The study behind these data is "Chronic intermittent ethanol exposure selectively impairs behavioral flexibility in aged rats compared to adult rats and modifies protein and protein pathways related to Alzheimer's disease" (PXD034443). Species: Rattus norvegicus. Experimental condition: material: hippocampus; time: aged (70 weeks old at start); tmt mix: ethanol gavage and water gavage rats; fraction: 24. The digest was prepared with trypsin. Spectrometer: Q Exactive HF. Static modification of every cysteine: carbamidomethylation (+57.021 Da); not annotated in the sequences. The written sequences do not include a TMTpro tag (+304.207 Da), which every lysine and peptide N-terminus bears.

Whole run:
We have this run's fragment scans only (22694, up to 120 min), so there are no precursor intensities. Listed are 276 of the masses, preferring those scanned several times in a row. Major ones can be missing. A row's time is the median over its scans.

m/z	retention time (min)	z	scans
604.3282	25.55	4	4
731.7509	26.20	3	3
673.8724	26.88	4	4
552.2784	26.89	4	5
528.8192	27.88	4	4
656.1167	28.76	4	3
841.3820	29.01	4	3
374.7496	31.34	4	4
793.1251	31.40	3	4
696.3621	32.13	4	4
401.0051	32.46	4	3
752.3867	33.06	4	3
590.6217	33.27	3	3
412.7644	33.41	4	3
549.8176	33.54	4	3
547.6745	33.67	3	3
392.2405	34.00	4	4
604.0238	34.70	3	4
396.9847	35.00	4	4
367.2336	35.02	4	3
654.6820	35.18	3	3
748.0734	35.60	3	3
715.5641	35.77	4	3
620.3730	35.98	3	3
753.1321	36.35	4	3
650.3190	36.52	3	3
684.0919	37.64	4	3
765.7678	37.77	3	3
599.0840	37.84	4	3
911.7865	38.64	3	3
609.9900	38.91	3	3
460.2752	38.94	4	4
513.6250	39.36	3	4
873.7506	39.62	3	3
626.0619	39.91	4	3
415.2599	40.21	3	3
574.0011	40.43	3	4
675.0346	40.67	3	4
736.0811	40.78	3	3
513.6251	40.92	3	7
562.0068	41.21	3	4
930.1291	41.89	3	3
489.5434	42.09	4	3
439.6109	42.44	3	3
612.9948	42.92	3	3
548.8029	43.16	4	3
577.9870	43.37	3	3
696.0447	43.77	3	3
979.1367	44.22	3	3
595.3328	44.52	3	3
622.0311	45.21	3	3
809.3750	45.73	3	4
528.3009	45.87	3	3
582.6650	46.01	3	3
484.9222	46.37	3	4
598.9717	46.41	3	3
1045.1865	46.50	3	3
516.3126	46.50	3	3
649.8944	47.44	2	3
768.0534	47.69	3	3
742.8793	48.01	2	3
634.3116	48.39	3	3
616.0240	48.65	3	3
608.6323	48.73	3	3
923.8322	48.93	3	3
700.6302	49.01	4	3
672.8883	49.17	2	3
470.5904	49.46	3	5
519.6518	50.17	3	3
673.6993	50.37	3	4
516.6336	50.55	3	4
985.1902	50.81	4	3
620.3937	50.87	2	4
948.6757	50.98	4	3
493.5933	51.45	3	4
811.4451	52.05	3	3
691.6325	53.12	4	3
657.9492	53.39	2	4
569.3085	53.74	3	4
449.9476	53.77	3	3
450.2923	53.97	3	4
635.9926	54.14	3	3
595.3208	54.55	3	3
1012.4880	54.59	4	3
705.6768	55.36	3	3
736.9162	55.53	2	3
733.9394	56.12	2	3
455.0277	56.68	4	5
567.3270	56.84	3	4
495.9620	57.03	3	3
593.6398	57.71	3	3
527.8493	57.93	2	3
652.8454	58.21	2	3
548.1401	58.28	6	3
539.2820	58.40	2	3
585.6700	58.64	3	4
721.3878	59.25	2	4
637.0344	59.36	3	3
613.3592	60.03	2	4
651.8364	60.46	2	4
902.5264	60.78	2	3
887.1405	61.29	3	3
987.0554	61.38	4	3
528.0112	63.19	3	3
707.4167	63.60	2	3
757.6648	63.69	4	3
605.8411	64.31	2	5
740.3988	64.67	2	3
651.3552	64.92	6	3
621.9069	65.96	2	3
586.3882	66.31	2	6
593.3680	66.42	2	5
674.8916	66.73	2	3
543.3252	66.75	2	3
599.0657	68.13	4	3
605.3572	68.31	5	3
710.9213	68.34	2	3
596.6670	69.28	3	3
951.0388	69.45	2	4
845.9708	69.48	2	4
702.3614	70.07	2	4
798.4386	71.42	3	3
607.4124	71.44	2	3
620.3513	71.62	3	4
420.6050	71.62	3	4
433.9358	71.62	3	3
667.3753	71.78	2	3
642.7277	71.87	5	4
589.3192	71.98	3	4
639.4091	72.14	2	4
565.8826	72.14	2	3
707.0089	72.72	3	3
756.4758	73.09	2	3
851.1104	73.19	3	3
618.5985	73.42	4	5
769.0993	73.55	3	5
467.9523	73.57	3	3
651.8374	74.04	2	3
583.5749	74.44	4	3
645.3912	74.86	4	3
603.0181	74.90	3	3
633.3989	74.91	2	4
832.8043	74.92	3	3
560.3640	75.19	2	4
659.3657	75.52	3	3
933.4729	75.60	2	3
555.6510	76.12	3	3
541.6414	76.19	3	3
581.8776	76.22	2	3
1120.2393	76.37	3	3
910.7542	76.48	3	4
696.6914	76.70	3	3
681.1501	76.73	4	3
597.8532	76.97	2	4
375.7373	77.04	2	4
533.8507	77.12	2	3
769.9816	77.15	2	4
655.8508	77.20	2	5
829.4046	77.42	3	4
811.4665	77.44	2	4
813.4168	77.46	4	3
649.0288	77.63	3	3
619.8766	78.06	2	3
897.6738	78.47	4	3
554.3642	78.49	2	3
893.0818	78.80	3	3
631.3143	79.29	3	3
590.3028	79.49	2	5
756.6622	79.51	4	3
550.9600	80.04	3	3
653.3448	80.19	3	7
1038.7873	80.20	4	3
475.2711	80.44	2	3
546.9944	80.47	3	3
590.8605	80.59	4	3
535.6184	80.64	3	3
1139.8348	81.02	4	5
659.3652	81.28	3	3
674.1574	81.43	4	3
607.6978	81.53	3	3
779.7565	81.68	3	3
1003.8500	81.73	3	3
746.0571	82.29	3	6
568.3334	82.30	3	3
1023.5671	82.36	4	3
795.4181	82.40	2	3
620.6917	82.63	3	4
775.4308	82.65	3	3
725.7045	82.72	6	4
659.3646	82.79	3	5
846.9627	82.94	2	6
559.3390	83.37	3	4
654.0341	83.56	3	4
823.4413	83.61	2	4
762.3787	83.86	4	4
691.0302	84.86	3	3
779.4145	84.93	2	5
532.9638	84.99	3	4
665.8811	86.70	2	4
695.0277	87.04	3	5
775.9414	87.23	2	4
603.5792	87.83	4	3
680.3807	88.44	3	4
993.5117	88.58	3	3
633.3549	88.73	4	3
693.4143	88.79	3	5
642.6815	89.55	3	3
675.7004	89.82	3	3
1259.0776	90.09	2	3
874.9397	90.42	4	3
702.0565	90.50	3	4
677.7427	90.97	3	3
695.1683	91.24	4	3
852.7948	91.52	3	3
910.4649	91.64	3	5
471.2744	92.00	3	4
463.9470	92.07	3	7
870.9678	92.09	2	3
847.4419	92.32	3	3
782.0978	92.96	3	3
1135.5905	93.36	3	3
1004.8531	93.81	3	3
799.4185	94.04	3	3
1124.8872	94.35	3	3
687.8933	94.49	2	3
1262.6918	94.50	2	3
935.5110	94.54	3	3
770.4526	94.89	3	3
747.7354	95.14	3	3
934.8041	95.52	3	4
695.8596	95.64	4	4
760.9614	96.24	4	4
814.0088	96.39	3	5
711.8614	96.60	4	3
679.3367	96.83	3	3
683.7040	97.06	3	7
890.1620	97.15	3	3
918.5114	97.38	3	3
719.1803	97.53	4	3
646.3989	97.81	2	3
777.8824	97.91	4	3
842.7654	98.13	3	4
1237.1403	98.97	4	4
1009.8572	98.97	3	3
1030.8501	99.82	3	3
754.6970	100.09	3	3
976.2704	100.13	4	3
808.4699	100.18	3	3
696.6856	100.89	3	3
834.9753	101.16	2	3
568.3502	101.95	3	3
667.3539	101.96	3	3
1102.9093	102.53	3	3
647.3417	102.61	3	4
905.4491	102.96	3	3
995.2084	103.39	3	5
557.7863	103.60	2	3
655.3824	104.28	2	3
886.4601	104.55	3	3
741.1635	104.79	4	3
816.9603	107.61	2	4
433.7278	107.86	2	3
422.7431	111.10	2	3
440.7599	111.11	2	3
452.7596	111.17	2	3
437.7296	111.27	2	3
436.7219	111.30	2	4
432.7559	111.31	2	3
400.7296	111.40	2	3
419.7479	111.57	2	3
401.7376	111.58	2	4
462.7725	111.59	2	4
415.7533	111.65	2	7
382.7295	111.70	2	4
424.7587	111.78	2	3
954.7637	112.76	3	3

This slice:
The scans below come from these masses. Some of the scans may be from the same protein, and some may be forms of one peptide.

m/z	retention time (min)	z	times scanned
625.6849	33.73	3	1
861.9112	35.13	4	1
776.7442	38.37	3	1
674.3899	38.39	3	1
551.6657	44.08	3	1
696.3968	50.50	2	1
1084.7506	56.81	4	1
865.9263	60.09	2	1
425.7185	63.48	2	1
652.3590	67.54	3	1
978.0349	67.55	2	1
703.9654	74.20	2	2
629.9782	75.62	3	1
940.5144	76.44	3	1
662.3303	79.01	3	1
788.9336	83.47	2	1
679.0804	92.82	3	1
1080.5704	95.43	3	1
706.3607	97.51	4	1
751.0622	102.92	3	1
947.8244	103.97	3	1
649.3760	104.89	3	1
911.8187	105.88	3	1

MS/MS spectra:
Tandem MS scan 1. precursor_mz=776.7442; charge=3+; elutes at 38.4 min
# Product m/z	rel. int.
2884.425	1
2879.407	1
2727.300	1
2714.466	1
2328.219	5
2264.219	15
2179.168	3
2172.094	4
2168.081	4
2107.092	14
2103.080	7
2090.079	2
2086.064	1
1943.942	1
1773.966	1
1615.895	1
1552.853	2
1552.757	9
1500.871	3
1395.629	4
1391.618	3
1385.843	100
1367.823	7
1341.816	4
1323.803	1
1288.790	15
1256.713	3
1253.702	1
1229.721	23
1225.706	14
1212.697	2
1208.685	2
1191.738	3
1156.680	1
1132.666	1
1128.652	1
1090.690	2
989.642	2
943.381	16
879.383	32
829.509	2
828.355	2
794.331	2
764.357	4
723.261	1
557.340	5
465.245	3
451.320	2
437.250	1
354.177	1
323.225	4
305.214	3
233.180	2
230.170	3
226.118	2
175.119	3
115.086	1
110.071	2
Fragment annotation:
- y1, 175.119
- y5, 557.340
- y6, 989.642
- y7, 1090.690
- y8, 1191.738
- y9, 1288.790
- y10, 1385.843
- y11, 1500.871
- y12, 1615.895
- b1, 465.245
- b4, 828.355
- b5, 943.381
- y10-H2O, 1367.823
- b4-CH4SO, 764.357
- b5-CH4SO, 879.383
- a1, 437.250
- parent, 2328.219
- internal PPTTK, 829.509
- tag ion, 305.214
Best candidate: CM[Oxidation]TDDPPTTKPLTAR 99%

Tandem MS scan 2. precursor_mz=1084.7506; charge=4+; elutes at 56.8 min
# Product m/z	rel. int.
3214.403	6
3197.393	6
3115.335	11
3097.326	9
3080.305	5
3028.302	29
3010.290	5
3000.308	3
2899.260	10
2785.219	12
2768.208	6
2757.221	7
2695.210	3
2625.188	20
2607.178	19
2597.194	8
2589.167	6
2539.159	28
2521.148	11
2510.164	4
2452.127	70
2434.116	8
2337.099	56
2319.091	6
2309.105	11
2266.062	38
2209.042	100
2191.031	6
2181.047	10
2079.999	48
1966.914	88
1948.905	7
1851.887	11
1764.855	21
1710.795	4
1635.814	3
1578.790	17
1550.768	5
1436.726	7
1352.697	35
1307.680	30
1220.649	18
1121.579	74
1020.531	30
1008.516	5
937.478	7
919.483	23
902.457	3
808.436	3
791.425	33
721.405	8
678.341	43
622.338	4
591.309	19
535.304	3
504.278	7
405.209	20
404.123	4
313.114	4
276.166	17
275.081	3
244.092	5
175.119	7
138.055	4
Fragment annotation:
- y1, 175.119
- y2, 276.166
- y3, 405.209
- y4, 504.278
- y5, 591.309
- y6, 678.341
- y7, 791.425
- y8, 919.483
- y9, 1020.531
- y10, 1121.579
- y11, 1220.649
- y12, 1307.680
- y13, 1436.726
- y14, 1550.768
- y15, 1710.795
- b2, 535.304
- b3, 622.338
- b4, 721.405
- b5, 808.436
- b6, 937.478
- b7, 1008.516
- b10, 1352.697
- b12, 1578.790
- b13, 1635.814
- b14, 1764.855
- b15, 1851.887
- b16, 1966.914
- b17, 2079.999
- b18, 2209.042
- b19, 2266.062
- b20, 2337.099
- b21, 2452.127
- b22, 2539.159
- y8-NH3, 902.457
- b16-H2O, 1948.905
- b18-H2O, 2191.031
- b20-H2O, 2319.091
- b21-H2O, 2434.116
- b22-H2O, 2521.148
- b24-H2O, 2768.208
- b28-H2O, 3197.393
- a18, 2181.047
- a20, 2309.105
- internal NE, 244.092
- internal CN, 275.081
- internal CNE, 404.123
Best candidate: TESVSEASTRPEGESDLEGADSSCNESVTTQLSSVETR 99%

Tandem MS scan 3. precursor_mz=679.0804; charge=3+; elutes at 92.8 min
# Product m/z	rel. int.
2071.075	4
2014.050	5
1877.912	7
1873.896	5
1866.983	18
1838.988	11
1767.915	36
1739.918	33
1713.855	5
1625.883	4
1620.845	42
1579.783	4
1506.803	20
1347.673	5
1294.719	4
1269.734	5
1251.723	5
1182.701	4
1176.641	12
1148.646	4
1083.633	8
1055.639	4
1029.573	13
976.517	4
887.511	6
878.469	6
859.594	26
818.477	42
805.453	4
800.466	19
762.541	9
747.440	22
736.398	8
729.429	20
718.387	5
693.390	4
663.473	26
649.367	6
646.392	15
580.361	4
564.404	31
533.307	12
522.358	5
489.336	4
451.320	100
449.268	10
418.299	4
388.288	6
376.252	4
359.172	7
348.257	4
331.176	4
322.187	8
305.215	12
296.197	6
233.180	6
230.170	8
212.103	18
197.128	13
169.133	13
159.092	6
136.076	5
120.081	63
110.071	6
Fragment annotation:
- y1, 451.320
- y2, 564.404
- y3, 663.473
- y4, 762.541
- y5, 859.594
- b2, 533.307
- b3, 646.392
- b4, 747.440
- b5, 818.477
- b7, 1029.573
- b8, 1176.641
- b4-H2O, 729.429
- b5-H2O, 800.466
- a8, 1148.646
- internal PV-CO, 169.133
- internal PV, 197.128
- internal PN, 212.103
- internal PVV, 296.197
- internal PNF, 359.172
- imm F, 120.081
- tag ion, 305.215
Best candidate: PMLTAPNFPVVIK 99%

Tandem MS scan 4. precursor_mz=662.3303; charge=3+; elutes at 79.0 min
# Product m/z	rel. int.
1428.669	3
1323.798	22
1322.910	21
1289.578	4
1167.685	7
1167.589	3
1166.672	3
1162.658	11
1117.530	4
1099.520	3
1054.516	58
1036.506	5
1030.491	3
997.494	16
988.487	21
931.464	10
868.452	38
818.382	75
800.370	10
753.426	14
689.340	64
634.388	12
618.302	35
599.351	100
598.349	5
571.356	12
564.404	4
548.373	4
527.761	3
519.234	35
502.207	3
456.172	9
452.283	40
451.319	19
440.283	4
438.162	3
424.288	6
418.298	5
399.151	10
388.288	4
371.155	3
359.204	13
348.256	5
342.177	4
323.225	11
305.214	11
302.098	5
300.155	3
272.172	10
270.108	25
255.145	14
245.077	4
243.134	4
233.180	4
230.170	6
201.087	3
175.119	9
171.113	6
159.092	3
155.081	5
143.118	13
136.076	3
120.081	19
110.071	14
Fragment annotation:
- y1, 175.119
- y2, 272.172
- y3, 359.204
- y4, 519.234
- y5, 618.302
- y6, 689.340
- y7, 818.382
- y8, 931.464
- y9, 988.487
- y10, 1117.530
- y12, 1289.578
- b1, 452.283
- b2, 599.351
- b4, 753.426
- b5, 868.452
- b6, 997.494
- b7, 1054.516
- b8, 1167.589
- y2-NH3, 255.145
- y3-NH3, 342.177
- y4-NH3, 502.207
- y7-H2O, 800.370
- y10-H2O, 1099.520
- b7-H2O, 1036.506
- a1, 424.288
- a2, 571.356
- internal GL-CO, 143.118
- internal PG, 155.081
- internal GL, 171.113
- internal EA, 201.087
- internal LE, 243.134
- internal DE, 245.077
- internal PGD, 270.108
- internal EGL, 300.155
- internal GDE, 302.098
- internal PGDE, 399.151
- internal PGDEG, 456.172
- imm F, 120.081
- tag ion, 305.214
Best candidate: FFPGDEGLEAVCSPR 99%

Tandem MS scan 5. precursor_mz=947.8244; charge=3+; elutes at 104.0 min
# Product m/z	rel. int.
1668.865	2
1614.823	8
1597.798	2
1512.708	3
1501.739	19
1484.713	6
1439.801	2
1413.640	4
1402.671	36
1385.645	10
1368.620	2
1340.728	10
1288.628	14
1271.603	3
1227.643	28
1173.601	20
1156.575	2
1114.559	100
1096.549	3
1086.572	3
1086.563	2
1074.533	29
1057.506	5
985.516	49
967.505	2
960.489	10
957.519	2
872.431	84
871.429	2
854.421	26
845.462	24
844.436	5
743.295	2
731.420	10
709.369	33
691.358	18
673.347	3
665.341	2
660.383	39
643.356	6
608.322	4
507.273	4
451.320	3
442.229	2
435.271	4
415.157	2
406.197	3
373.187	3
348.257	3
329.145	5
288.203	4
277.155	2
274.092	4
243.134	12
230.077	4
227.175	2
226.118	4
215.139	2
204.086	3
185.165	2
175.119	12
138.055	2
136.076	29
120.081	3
Fragment annotation:
- y1, 175.119
- y2, 288.203
- y3, 435.271
- y5, 660.383
- y6, 731.420
- y7, 845.462
- y8, 960.489
- y9, 1074.533
- y10, 1173.601
- y11, 1288.628
- y12, 1402.671
- y13, 1501.739
- y14, 1614.823
- b2, 507.273
- b3, 608.322
- b4, 709.369
- b5, 872.431
- b6, 985.516
- b7, 1114.559
- b8, 1227.643
- b9, 1340.728
- b10, 1439.801
- b12, 1668.865
- y5-NH3, 643.356
- y9-NH3, 1057.506
- y10-NH3, 1156.575
- y11-NH3, 1271.603
- y12-NH3, 1385.645
- y13-NH3, 1484.713
- y14-NH3, 1597.798
- b4-H2O, 691.358
- b5-H2O, 854.421
- b6-H2O, 967.505
- b7-H2O, 1096.549
- a5, 844.436
- a6, 957.519
- a7, 1086.563
- internal LE-CO, 215.139
- internal PQ, 226.118
- internal IL, 227.175
- internal ND, 230.077
- internal LE, 243.134
- internal YL, 277.155
- internal VND, 329.145
- internal PQF, 373.187
- internal YLE, 406.197
- internal NDNA, 415.157
- internal LVND, 442.229
- imm F, 120.081
- imm Y, 136.076
Best candidate: SDTTYLEILVNDVNDNAPQFLR 99%

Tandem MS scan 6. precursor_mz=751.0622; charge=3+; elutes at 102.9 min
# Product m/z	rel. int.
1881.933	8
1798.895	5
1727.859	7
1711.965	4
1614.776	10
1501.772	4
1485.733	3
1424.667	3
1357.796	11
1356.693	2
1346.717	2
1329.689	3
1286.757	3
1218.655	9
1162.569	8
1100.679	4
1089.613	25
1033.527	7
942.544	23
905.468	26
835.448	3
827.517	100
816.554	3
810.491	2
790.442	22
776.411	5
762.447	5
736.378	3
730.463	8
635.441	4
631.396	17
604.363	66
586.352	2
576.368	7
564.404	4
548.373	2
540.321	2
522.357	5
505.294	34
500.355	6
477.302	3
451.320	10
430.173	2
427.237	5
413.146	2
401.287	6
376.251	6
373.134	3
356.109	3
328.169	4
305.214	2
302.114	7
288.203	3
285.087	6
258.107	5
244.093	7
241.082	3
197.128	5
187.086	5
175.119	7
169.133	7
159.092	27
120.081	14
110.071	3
Fragment annotation:
- y1, 175.119
- y2, 288.203
- y3, 401.287
- y4, 500.355
- y5, 631.396
- y6, 730.463
- y7, 827.517
- y8, 942.544
- y9, 1089.613
- y10, 1218.655
- y11, 1346.717
- b1, 376.251
- b2, 505.294
- b3, 604.363
- b4, 790.442
- b5, 905.468
- b6, 1033.527
- b7, 1162.569
- b9, 1424.667
- y7-NH3, 810.491
- y11-NH3, 1329.689
- b3-H2O, 586.352
- a2, 477.302
- a3, 576.368
- a4, 762.447
- internal PV-CO, 169.133
- internal PV, 197.128
- internal DQ, 244.093
- internal QE, 258.107
- internal WD, 302.114
- internal PVM, 328.169
- internal DQE, 373.134
- internal PVMV, 427.237
- internal WDQ, 430.173
- internal PVMVI, 540.321
- imm F, 120.081
- imm W, 159.092
- tag ion, 305.214
Best candidate: AEVWDQEFDPVMVILR 99%

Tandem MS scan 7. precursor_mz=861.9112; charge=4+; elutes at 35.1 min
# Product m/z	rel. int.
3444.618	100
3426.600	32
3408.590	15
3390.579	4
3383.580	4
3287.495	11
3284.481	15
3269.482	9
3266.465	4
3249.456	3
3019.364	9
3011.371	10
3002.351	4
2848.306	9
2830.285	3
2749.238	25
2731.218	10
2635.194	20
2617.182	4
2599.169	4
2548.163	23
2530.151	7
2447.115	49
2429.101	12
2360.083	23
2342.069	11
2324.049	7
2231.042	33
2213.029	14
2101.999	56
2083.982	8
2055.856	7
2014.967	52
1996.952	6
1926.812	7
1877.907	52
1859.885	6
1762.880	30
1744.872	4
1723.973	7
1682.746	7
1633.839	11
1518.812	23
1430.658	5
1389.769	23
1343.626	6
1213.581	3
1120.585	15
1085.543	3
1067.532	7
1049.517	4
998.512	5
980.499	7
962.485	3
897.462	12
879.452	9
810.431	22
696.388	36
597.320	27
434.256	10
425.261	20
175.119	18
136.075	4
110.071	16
Fragment annotation:
- y1, 175.119
- y3, 425.261
- y9, 1120.585
- y11, 1389.769
- y12, 1518.812
- y13, 1633.839
- y14, 1762.880
- y15, 1877.907
- y16, 2014.967
- y17, 2101.999
- y18, 2231.042
- y19, 2360.083
- y20, 2447.115
- y21, 2548.163
- y22, 2635.194
- y23, 2749.238
- y24, 2848.306
- y25, 3011.371
- b1, 434.256
- b2, 597.320
- b3, 696.388
- b4, 810.431
- b5, 897.462
- b6, 998.512
- b7, 1085.543
- b9, 1343.626
- b10, 1430.658
- b12, 1682.746
- b14, 1926.812
- b15, 2055.856
- y14-H2O, 1744.872
- y15-H2O, 1859.885
- y16-H2O, 1996.952
- y17-H2O, 2083.982
- y18-H2O, 2213.029
- y19-H2O, 2342.069
- y20-H2O, 2429.101
- y21-H2O, 2530.151
- y22-H2O, 2617.182
- y23-H2O, 2731.218
- y24-H2O, 2830.285
- b5-H2O, 879.452
- b6-H2O, 980.499
- b7-H2O, 1067.532
- b23-H2O, 3002.351
- parent, 3444.618
- imm H, 110.071
- imm Y, 136.075
Best candidate: EYVNSTSEESHDEDEIRPVQQQDLHR 99%

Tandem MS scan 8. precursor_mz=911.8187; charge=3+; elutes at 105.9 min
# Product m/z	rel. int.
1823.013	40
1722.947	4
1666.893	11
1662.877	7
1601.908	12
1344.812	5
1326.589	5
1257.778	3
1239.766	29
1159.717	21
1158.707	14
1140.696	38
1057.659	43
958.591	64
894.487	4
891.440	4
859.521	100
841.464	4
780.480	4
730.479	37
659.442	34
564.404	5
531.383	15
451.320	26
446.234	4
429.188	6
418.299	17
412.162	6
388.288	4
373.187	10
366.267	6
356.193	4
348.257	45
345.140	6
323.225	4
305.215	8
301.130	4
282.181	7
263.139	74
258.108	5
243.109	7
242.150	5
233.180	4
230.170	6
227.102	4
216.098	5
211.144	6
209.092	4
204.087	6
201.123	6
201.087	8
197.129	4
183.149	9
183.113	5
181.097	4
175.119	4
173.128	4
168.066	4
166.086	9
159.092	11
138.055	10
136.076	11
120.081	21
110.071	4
Fragment annotation:
- y1, 166.086
- y2, 263.139
- b1, 418.299
- b2, 531.383
- b3, 659.442
- b4, 730.479
- b5, 859.521
- b6, 958.591
- b7, 1057.659
- b8, 1158.707
- b9, 1257.778
- b10, 1344.812
- b12, 1601.908
- y3-H2O, 373.187
- b8-H2O, 1140.696
- b9-H2O, 1239.766
- internal VT-CO, 173.128
- internal VT-H2O, 183.113
- internal AE, 201.087
- internal VT, 201.123
- internal SQ, 216.098
- internal LQ, 242.150
- internal NQ, 243.109
- internal QE, 258.108
- internal WN, 301.130
- internal SQE, 345.140
- internal NQI, 356.193
- internal WNQ, 429.188
- imm F, 120.081
- imm W, 159.092
- tag ion, 305.215
Best candidate: ILQAEVVTVSQEAEWNQIQPF 99%

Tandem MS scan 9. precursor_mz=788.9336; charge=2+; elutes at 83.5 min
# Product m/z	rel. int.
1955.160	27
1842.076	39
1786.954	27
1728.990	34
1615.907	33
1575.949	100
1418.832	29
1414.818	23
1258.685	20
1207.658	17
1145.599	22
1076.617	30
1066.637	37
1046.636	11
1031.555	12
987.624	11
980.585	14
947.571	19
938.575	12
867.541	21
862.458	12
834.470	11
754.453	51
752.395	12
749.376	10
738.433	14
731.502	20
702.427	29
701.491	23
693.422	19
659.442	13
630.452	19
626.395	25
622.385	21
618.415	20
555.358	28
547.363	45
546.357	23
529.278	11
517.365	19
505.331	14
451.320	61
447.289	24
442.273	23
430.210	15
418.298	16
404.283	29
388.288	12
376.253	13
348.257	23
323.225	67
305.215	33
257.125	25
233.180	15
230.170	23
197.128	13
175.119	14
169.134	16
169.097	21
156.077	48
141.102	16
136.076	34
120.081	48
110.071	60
Fragment annotation:
- y1, 156.077
- y2, 257.125
- b1, 404.283
- b2, 505.331
- b3, 618.415
- b4, 731.502
- b6, 947.571
- b7, 1076.617
- b8, 1207.658
- imm H, 110.071
- tag ion, 305.215
Best candidate: VTIITDEMLTH 99%

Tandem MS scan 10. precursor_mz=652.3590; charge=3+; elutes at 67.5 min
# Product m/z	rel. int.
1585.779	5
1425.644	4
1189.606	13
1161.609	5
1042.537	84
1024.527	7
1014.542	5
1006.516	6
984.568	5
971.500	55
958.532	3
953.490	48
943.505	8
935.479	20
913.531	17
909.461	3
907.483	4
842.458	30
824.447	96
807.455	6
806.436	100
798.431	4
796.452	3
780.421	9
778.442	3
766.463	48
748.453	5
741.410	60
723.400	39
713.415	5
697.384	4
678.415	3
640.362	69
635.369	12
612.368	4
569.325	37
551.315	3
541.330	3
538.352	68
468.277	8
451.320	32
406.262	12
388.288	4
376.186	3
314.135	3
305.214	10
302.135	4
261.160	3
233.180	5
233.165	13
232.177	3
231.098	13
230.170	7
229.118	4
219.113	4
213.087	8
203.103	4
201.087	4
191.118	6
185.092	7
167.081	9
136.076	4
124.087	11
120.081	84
Fragment annotation:
- y1, 451.320
- y2, 538.352
- y4, 766.463
- y5, 913.531
- y6, 984.568
- b1, 406.262
- b2, 569.325
- b3, 640.362
- b4, 741.410
- b5, 842.458
- b6, 971.500
- b7, 1042.537
- b8, 1189.606
- y3-H2O, 635.369
- y4-H2O, 748.453
- b2-H2O, 551.315
- b4-H2O, 723.400
- b5-H2O, 824.447
- b6-H2O, 953.490
- b7-H2O, 1024.527
- a2, 541.330
- a3, 612.368
- a4, 713.415
- a6, 943.505
- a7, 1014.542
- a8, 1161.609
- internal TT-H2O, 185.092
- internal AF-CO, 191.118
- internal EA, 201.087
- internal TT, 203.103
- internal TE-H2O, 213.087
- internal AF, 219.113
- internal ID, 229.118
- internal TE, 231.098
- internal FI-CO, 233.165
- internal FI, 261.160
- internal TEA, 302.135
- internal FID, 376.186
- imm F, 120.081
- imm Y, 136.076
- tag ion, 305.214
Best candidate: TYATTEAFIDSK 99%

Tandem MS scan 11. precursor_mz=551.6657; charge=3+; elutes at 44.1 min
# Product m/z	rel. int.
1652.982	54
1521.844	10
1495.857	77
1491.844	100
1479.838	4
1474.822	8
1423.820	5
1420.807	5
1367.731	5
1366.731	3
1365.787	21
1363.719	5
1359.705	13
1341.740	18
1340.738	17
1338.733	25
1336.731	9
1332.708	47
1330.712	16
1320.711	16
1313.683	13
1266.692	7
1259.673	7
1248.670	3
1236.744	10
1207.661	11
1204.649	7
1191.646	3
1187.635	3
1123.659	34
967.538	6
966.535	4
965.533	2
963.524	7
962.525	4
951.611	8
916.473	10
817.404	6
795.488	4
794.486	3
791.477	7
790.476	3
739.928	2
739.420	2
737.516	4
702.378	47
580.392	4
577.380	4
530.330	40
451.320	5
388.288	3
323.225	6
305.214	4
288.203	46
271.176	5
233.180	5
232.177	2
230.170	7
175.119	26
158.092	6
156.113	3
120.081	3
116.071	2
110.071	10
Fragment annotation:
- y1, 175.119
- y2, 288.203
- y4, 530.330
- y6, 702.378
- y7, 817.404
- y8, 916.473
- b1, 737.516
- b3, 951.611
- b5, 1123.659
- b6, 1236.744
- b7, 1365.787
- y1-NH3, 158.092
- y2-NH3, 271.176
- parent, 1652.982
- tag ion, 305.214
Best candidate: KVN[Deamidated]GDIEIR 99%

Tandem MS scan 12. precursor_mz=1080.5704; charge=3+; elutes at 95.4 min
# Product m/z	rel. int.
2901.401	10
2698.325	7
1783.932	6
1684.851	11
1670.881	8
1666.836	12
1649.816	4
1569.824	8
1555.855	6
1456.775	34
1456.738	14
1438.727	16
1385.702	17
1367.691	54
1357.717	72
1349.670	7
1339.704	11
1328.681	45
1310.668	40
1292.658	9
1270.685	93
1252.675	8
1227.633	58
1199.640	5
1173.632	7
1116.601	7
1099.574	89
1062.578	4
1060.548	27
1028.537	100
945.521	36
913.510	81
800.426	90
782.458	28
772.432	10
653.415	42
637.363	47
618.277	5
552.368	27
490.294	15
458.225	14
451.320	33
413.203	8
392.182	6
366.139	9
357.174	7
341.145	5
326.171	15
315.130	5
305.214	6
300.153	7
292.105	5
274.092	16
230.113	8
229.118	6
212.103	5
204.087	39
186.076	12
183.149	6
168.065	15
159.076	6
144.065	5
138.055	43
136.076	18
Fragment annotation:
- y1, 451.320
- y2, 552.368
- y3, 653.415
- y4, 782.458
- y5, 945.521
- y6, 1060.548
- y7, 1173.632
- y8, 1270.685
- y9, 1357.717
- y10, 1456.775
- y11, 1555.855
- y12, 1670.881
- b2, 490.294
- b3, 637.363
- b4, 800.426
- b5, 913.510
- b6, 1028.537
- b7, 1099.574
- b8, 1227.633
- b9, 1328.681
- b10, 1385.702
- b11, 1456.738
- b12, 1569.824
- b13, 1684.851
- b14, 1783.932
- y8-H2O, 1252.675
- y9-H2O, 1339.704
- b9-H2O, 1310.668
- b10-H2O, 1367.691
- b11-H2O, 1438.727
- b13-H2O, 1666.836
- a4, 772.432
- a8, 1199.640
- internal TG, 159.076
- internal QT-H2O, 212.103
- internal LD, 229.118
- internal QT, 230.113
- internal LDA, 300.153
- internal DAQ, 315.130
- internal PLD, 326.171
- internal GALD, 357.174
- internal YLD, 392.182
- internal SPLD, 413.203
- internal PLDYE, 618.277
- imm Y, 136.076
- tag ion, 305.214
Best candidate: GQFYLDAQTGALDVVSPLDYETTK 99%

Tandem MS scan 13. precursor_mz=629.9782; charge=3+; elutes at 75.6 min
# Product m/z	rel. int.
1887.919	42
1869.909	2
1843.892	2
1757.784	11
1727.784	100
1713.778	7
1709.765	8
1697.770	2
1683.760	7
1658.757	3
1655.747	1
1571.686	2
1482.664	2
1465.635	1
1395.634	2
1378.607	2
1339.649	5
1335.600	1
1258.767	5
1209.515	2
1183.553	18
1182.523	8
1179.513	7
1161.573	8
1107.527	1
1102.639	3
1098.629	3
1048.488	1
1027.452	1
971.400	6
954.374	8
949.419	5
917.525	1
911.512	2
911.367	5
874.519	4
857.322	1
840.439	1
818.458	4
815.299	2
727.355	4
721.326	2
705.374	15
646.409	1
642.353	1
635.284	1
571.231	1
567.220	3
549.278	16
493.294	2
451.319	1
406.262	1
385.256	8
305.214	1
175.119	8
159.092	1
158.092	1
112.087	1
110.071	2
Fragment annotation:
- y1, 175.119
- y4, 549.278
- y6, 721.326
- y8, 949.419
- y9, 1048.488
- y10, 1161.573
- y12, 1395.634
- y13, 1482.664
- b1, 406.262
- b2, 493.294
- b4, 727.355
- b5, 840.439
- b10, 1339.649
- y1-NH3, 158.092
- y12-NH3, 1378.607
- y13-NH3, 1465.635
- parent, 1887.919
- imm R-NH3, 112.087
- imm W, 159.092
- tag ion, 305.214
Best candidate: TSPDLVPMGDWTSR with a sodium ion in place of a proton (+21.982 Da); the site is not settled 90%

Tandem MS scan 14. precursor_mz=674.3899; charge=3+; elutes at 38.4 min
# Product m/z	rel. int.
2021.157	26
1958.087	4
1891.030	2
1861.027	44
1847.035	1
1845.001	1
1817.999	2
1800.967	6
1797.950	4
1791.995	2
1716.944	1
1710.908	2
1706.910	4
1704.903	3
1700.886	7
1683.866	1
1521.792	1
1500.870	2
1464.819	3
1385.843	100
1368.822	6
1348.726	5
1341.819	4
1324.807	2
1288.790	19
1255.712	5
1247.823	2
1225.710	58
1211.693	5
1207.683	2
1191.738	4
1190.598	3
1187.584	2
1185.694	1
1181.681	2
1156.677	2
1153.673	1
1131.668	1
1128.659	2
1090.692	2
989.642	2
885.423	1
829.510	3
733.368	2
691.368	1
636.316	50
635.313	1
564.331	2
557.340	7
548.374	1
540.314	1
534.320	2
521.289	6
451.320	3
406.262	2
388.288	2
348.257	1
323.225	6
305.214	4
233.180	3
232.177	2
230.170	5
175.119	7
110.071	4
Compared with scan 1, the neutral mass is about 307.06 Da lighter. Recurring here: that scan's y1, y5, y6, y7, y8, y9, y10 and y11. Shifted by that mass: that scan's b4 to 521.289 (b2 here), b5 to 636.316 (b3 here).
Fragment annotation:
- y1, 175.119
- y5, 557.340
- y6, 989.642
- y7, 1090.692
- y8, 1191.738
- y9, 1288.790
- y10, 1385.843
- y11, 1500.870
- b1, 406.262
- b2, 521.289
- b3, 636.316
- b4, 733.368
- b8, 1464.819
- b12, 1847.035
- y5-NH3, 540.314
- y10-NH3, 1368.822
- parent, 2021.157
- internal PPTTK, 829.510
- tag ion, 305.214
Best candidate: TDDPPTTKPLTAR 99%

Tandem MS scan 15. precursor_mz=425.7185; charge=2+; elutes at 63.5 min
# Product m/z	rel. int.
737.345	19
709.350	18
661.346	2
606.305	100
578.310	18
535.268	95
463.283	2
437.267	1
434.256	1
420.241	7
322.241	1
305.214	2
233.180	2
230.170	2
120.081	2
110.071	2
Fragment annotation: no assignments
Best candidate: no confident match

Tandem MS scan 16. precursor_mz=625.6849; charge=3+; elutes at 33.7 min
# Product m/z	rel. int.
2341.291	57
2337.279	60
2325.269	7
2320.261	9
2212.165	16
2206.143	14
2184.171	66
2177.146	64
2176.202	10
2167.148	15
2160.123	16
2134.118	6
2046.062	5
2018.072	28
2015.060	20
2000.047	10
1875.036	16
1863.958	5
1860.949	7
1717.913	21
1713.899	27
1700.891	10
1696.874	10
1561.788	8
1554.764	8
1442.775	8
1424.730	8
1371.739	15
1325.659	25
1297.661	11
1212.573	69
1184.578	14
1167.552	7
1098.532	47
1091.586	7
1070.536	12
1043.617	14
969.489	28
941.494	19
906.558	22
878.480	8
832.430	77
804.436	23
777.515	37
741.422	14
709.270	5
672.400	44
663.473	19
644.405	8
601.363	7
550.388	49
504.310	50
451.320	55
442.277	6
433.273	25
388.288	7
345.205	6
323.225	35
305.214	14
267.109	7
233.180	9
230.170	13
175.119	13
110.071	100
Fragment annotation:
- y1, 451.320
- y2, 550.388
- y3, 663.473
- y4, 777.515
- y5, 906.558
- y6, 1043.617
- y9, 1371.739
- y10, 1442.775
- b1, 433.273
- b2, 504.310
- b3, 601.363
- b4, 672.400
- b5, 832.430
- b6, 969.489
- b7, 1098.532
- b8, 1212.573
- b9, 1325.659
- b10, 1424.730
- a4, 644.405
- a5, 804.436
- a6, 941.494
- a7, 1070.536
- a8, 1184.578
- a9, 1297.661
- parent, 1875.036
- internal HE, 267.109
- internal PACHEN, 709.270
- imm H, 110.071
- tag ion, 305.214
Best candidate: QAPACHENLVK 99%

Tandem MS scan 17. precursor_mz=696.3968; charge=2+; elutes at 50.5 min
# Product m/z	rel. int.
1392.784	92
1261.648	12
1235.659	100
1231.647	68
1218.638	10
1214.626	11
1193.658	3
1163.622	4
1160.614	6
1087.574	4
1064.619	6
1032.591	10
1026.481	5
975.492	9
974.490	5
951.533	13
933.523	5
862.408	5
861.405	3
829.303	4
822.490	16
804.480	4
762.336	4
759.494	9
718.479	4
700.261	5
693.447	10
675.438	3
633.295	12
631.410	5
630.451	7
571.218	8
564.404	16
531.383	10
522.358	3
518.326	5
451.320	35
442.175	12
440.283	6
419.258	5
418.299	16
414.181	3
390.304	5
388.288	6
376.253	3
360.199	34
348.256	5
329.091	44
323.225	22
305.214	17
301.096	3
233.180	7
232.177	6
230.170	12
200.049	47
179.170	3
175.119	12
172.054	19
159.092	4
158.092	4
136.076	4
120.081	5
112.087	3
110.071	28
Fragment annotation:
- y1, 175.119
- y3, 360.199
- y6, 633.295
- y7, 762.336
- y8, 861.405
- y9, 974.490
- b1, 418.299
- b2, 531.383
- b3, 630.451
- b4, 759.494
- b7, 1032.591
- y1-NH3, 158.092
- a1, 390.304
- imm R-NH3, 112.087
- tag ion, 305.214
Best candidate: LIVEASDQGR 99%

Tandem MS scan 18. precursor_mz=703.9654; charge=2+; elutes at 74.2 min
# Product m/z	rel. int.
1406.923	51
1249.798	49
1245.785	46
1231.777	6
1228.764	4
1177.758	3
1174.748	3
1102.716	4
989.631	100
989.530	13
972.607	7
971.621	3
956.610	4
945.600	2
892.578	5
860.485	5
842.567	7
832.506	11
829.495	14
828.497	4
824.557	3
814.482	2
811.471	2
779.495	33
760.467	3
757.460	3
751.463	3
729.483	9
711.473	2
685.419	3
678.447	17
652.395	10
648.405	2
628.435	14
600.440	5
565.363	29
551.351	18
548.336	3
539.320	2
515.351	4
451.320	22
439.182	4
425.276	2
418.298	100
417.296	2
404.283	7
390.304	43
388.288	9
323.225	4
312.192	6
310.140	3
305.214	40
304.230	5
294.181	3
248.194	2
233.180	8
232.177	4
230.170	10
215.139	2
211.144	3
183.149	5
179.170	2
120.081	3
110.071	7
Fragment annotation:
- y1, 451.320
- y2, 565.363
- y3, 678.447
- y4, 779.495
- y5, 892.578
- y6, 989.631
- b1, 418.298
- b2, 515.351
- b3, 628.435
- b4, 729.483
- b5, 842.567
- b6, 956.610
- y2-NH3, 548.336
- y6-H2O, 971.621
- y6-NH3, 972.607
- b4-H2O, 711.473
- b5-H2O, 824.557
- a1, 390.304
- a3, 600.440
- parent, 1406.923
- internal PI-CO, 183.149
- internal PI, 211.144
- internal IT, 215.139
- internal PIT-H2O, 294.181
- internal PIT, 312.192
- internal PITL, 425.276
- internal PITLN, 539.320
- tag ion, 305.214
Best candidate: LPITLNK 55%; alternatively IPLTINK 40%
Mass alone cannot separate the I and L versions.
Further peaks fit a co-eluting peptide: VFPPDEIEQVSNK, 3+, precursor 704.06. Ions: b2 551.351, b3 648.405, y3 652.395, y4 751.463, b5 860.485, b6 989.530

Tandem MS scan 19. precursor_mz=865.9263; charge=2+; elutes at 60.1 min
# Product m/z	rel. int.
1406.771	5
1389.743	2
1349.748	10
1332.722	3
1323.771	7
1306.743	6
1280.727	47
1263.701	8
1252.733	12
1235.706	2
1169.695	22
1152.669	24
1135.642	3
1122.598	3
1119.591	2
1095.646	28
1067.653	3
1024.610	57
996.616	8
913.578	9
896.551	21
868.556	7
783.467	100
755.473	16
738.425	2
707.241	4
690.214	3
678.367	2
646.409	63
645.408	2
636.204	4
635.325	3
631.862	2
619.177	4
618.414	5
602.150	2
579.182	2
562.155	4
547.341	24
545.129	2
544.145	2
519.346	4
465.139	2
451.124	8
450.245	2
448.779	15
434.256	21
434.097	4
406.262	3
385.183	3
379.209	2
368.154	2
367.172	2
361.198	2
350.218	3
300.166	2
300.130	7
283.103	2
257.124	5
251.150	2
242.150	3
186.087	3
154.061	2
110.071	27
Fragment annotation: no assignments
Best candidate: no peptide assigned

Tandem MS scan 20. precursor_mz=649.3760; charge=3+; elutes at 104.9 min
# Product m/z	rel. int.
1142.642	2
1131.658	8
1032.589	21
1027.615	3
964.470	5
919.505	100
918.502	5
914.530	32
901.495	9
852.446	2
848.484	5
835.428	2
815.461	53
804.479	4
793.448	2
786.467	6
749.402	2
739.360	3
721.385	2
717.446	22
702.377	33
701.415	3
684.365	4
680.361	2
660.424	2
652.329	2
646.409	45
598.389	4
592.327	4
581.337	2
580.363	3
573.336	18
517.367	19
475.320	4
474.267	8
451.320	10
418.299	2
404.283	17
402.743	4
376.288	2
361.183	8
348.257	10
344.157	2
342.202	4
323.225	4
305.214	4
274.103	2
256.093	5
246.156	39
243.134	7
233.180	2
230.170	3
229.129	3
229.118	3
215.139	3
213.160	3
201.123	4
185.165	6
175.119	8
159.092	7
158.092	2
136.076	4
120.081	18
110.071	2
Fragment annotation:
- y1, 175.119
- y2, 246.156
- y3, 361.183
- y4, 474.267
- y5, 573.336
- y6, 702.377
- y7, 815.461
- y8, 914.530
- y9, 1027.615
- y10, 1142.642
- b1, 404.283
- b2, 517.367
- b3, 646.409
- b4, 717.446
- b5, 804.479
- b6, 919.505
- b7, 1032.589
- b8, 1131.658
- y1-NH3, 158.092
- y2-NH3, 229.129
- y3-NH3, 344.157
- y6-H2O, 684.365
- b5-H2O, 786.467
- b6-H2O, 901.495
- a1, 376.288
- internal IV-CO, 185.165
- internal DI-CO, 201.123
- internal IV, 213.160
- internal IE-CO, 215.139
- internal DI, 229.118
- internal IE, 243.134
- internal ASD-H2O, 256.093
- internal ASD, 274.103
- internal VLE, 342.202
- tag ion, 305.214
Best candidate: VIEASDIVLEVLDAR 99%

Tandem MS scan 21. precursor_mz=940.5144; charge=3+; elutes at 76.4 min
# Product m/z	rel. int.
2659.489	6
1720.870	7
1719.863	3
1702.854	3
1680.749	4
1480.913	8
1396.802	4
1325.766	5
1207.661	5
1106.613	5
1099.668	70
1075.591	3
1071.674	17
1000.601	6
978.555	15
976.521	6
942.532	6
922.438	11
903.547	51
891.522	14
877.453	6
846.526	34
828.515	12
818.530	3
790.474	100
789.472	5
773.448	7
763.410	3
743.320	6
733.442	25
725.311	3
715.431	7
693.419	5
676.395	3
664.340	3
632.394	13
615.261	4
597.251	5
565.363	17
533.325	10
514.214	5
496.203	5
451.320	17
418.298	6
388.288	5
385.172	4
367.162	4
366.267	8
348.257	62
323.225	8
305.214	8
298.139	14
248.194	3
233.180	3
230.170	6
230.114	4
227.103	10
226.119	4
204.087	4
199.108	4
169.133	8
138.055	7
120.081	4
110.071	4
Fragment annotation:
- y1, 451.320
- y2, 565.363
- y3, 693.419
- y4, 790.474
- y5, 891.522
- y6, 978.555
- y7, 1106.613
- y8, 1207.661
- y13, 1720.870
- b1, 418.298
- b2, 533.325
- b3, 632.394
- b4, 733.442
- b5, 846.526
- b6, 903.547
- b7, 1000.601
- b8, 1099.668
- b10, 1325.766
- b11, 1396.802
- y3-NH3, 676.395
- y4-NH3, 773.448
- y13-H2O, 1702.854
- b4-H2O, 715.431
- b5-H2O, 828.515
- a5, 818.530
- a8, 1071.674
- internal TP, 199.108
- internal PQ, 226.119
- internal PE, 227.103
- internal TQ, 230.114
- internal PEA, 298.139
- internal PEAS, 385.172
- internal PEASE, 514.214
- internal PEASET, 615.261
- tag ion, 305.214
Best candidate: LDVTLGPVPEASETQSTPQNK 99%

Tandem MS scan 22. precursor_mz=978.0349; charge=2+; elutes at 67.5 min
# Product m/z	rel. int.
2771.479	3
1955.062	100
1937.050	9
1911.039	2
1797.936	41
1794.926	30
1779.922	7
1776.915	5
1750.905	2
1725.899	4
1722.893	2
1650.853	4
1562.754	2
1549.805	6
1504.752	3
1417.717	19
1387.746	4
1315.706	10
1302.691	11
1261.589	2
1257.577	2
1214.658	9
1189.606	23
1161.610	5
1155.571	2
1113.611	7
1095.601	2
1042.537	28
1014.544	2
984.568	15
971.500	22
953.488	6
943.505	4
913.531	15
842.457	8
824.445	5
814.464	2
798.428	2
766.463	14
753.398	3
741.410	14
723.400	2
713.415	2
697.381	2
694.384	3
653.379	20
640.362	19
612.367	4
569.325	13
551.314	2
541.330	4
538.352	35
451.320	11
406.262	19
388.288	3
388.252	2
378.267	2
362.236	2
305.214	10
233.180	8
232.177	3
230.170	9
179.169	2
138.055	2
The same neutral mass as scan 10, at another charge and at about the same time. The peaks in common include scan 10's b6, b7, b8, y1, y2, y4, y5 and y6.
Fragment annotation:
- y1, 451.320
- y2, 538.352
- y3, 653.379
- y4, 766.463
- y5, 913.531
- y6, 984.568
- y7, 1113.611
- y8, 1214.658
- y9, 1315.706
- y11, 1549.805
- b1, 406.262
- b2, 569.325
- b3, 640.362
- b4, 741.410
- b5, 842.457
- b6, 971.500
- b7, 1042.537
- b8, 1189.606
- b9, 1302.691
- b10, 1417.717
- b11, 1504.752
- y7-H2O, 1095.601
- b2-H2O, 551.314
- b4-H2O, 723.400
- b5-H2O, 824.445
- b6-H2O, 953.488
- a1, 378.267
- a2, 541.330
- a3, 612.367
- a4, 713.415
- a5, 814.464
- a6, 943.505
- a7, 1014.544
- a8, 1161.610
- parent, 1955.062
- tag ion, 305.214
Best candidate: TYATTEAFIDSK 99%

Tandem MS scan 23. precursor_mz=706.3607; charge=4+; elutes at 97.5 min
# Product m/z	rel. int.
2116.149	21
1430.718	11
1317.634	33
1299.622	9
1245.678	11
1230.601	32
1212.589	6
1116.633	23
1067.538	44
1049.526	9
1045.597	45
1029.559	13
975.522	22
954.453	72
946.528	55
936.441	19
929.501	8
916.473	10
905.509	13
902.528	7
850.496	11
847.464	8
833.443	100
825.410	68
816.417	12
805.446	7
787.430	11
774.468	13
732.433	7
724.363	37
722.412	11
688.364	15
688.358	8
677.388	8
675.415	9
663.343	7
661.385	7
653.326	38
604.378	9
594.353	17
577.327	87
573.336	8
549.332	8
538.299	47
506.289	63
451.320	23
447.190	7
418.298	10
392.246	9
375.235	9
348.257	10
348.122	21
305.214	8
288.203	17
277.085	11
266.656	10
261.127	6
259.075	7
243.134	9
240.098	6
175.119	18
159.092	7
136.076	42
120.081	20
Fragment annotation:
- y1, 175.119
- y2, 288.203
- y3, 375.235
- y4, 538.299
- y5, 653.326
- y6, 724.363
- y7, 825.410
- y8, 954.453
- y9, 1067.538
- y10, 1230.601
- y11, 1317.634
- y12, 1430.718
- b1, 392.246
- b2, 506.289
- b3, 577.327
- b5, 833.443
- b6, 946.528
- b7, 1045.597
- b8, 1116.633
- b9, 1245.678
- y8-H2O, 936.441
- y9-H2O, 1049.526
- y10-H2O, 1212.589
- y11-H2O, 1299.622
- b4-NH3, 688.358
- b5-NH3, 816.417
- b6-NH3, 929.501
- a3, 549.332
- a5, 805.446
- internal LE, 243.134
- internal EM[Oxidation]-H2O, 259.075
- internal M[Oxidation]L, 261.127
- internal EM[Oxidation], 277.085
- internal AEM[Oxidation], 348.122
- internal VAEM[Oxidation], 447.190
- imm Y, 136.076
- tag ion, 305.214
Best candidate: SNAQQIVAEM[Oxidation]LSYLETADYSIR 99%

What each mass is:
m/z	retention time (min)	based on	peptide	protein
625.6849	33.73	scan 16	QAPACHENLVK	Ap2a2
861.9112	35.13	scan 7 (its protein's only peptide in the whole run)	EYVNSTSEESHDEDEIRPVQQQDLHR	Atad1 (rests on one peptide)
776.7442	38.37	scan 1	CM[Oxidation]TDDPPTTKPLTAR	Ndufa12
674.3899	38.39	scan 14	TDDPPTTKPLTAR	Ndufa12
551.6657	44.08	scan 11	KVN[Deamidated]GDIEIR	Syn3
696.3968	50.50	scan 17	LIVEASDQGR	Celsr2
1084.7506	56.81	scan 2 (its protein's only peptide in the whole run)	TESVSEASTRPEGESDLEGADSSCNESVTTQLSSVETR	Hecw2 (rests on one peptide)
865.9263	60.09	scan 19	no label	-
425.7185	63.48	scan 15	no label	-
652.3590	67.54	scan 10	TYATTEAFIDSK	Syn3
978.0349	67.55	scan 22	TYATTEAFIDSK	Syn3
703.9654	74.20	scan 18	LPITLNK (I or L uncertain)	Ap2a2 (or a close relative)
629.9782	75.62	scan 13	TSPDLVPMGDWTSR with a sodium ion in place of a proton (+21.982 Da) (unlocalised)	Ap2a2
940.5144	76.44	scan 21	LDVTLGPVPEASETQSTPQNK	Ebna1bp2
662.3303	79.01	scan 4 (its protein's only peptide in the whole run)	FFPGDEGLEAVCSPR	Rps6kc1 (rests on one peptide)
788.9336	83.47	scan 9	VTIITDEMLTH	Celsr2
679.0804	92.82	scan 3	PMLTAPNFPVVIK	Syn3
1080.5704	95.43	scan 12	GQFYLDAQTGALDVVSPLDYETTK	Celsr2
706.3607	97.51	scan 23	SNAQQIVAEM[Oxidation]LSYLETADYSIR	Ap2a2
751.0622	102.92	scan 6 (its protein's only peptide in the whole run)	AEVWDQEFDPVMVILR	Ubr3 (rests on one peptide)
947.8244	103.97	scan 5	SDTTYLEILVNDVNDNAPQFLR	Celsr2
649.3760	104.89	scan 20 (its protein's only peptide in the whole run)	VIEASDIVLEVLDAR	Gnl3 (rests on one peptide)
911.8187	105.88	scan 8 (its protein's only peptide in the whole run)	ILQAEVVTVSQEAEWNQIQPF	Exd2 (rests on one peptide)

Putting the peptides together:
- Scans 1 and 14: 2 peptides of NADH dehydrogenase [ubiquinone] 1 alpha subcomplex subunit 12 (Ndufa12, F1LXA0). These scans cover residues 96-110 of its 149 residues.
- Scans 3, 10, 11 and 22: 3 peptides of Synapsin-3 (Syn3, O70441). These scans cover residues 112-120, 235-247 and 278-289 of its 579 residues.
- Scans 5, 9, 12 and 17: 4 peptides of Cadherin EGF LAG seven-pass G-type receptor 2 (Celsr2, A6HV01). These scans cover residues 365-374, 445-468, 796-817 and 1117-1127 of its 2919 residues.
- Scans 13, 16, 18 and 23: 4 peptides of AP-2 complex subunit alpha-2 (Ap2a2, P18484). These scans cover residues 178-191, 399-420, 487-497 and 818-824 of its 938 residues. 1 of the peptides could also come from a close relative.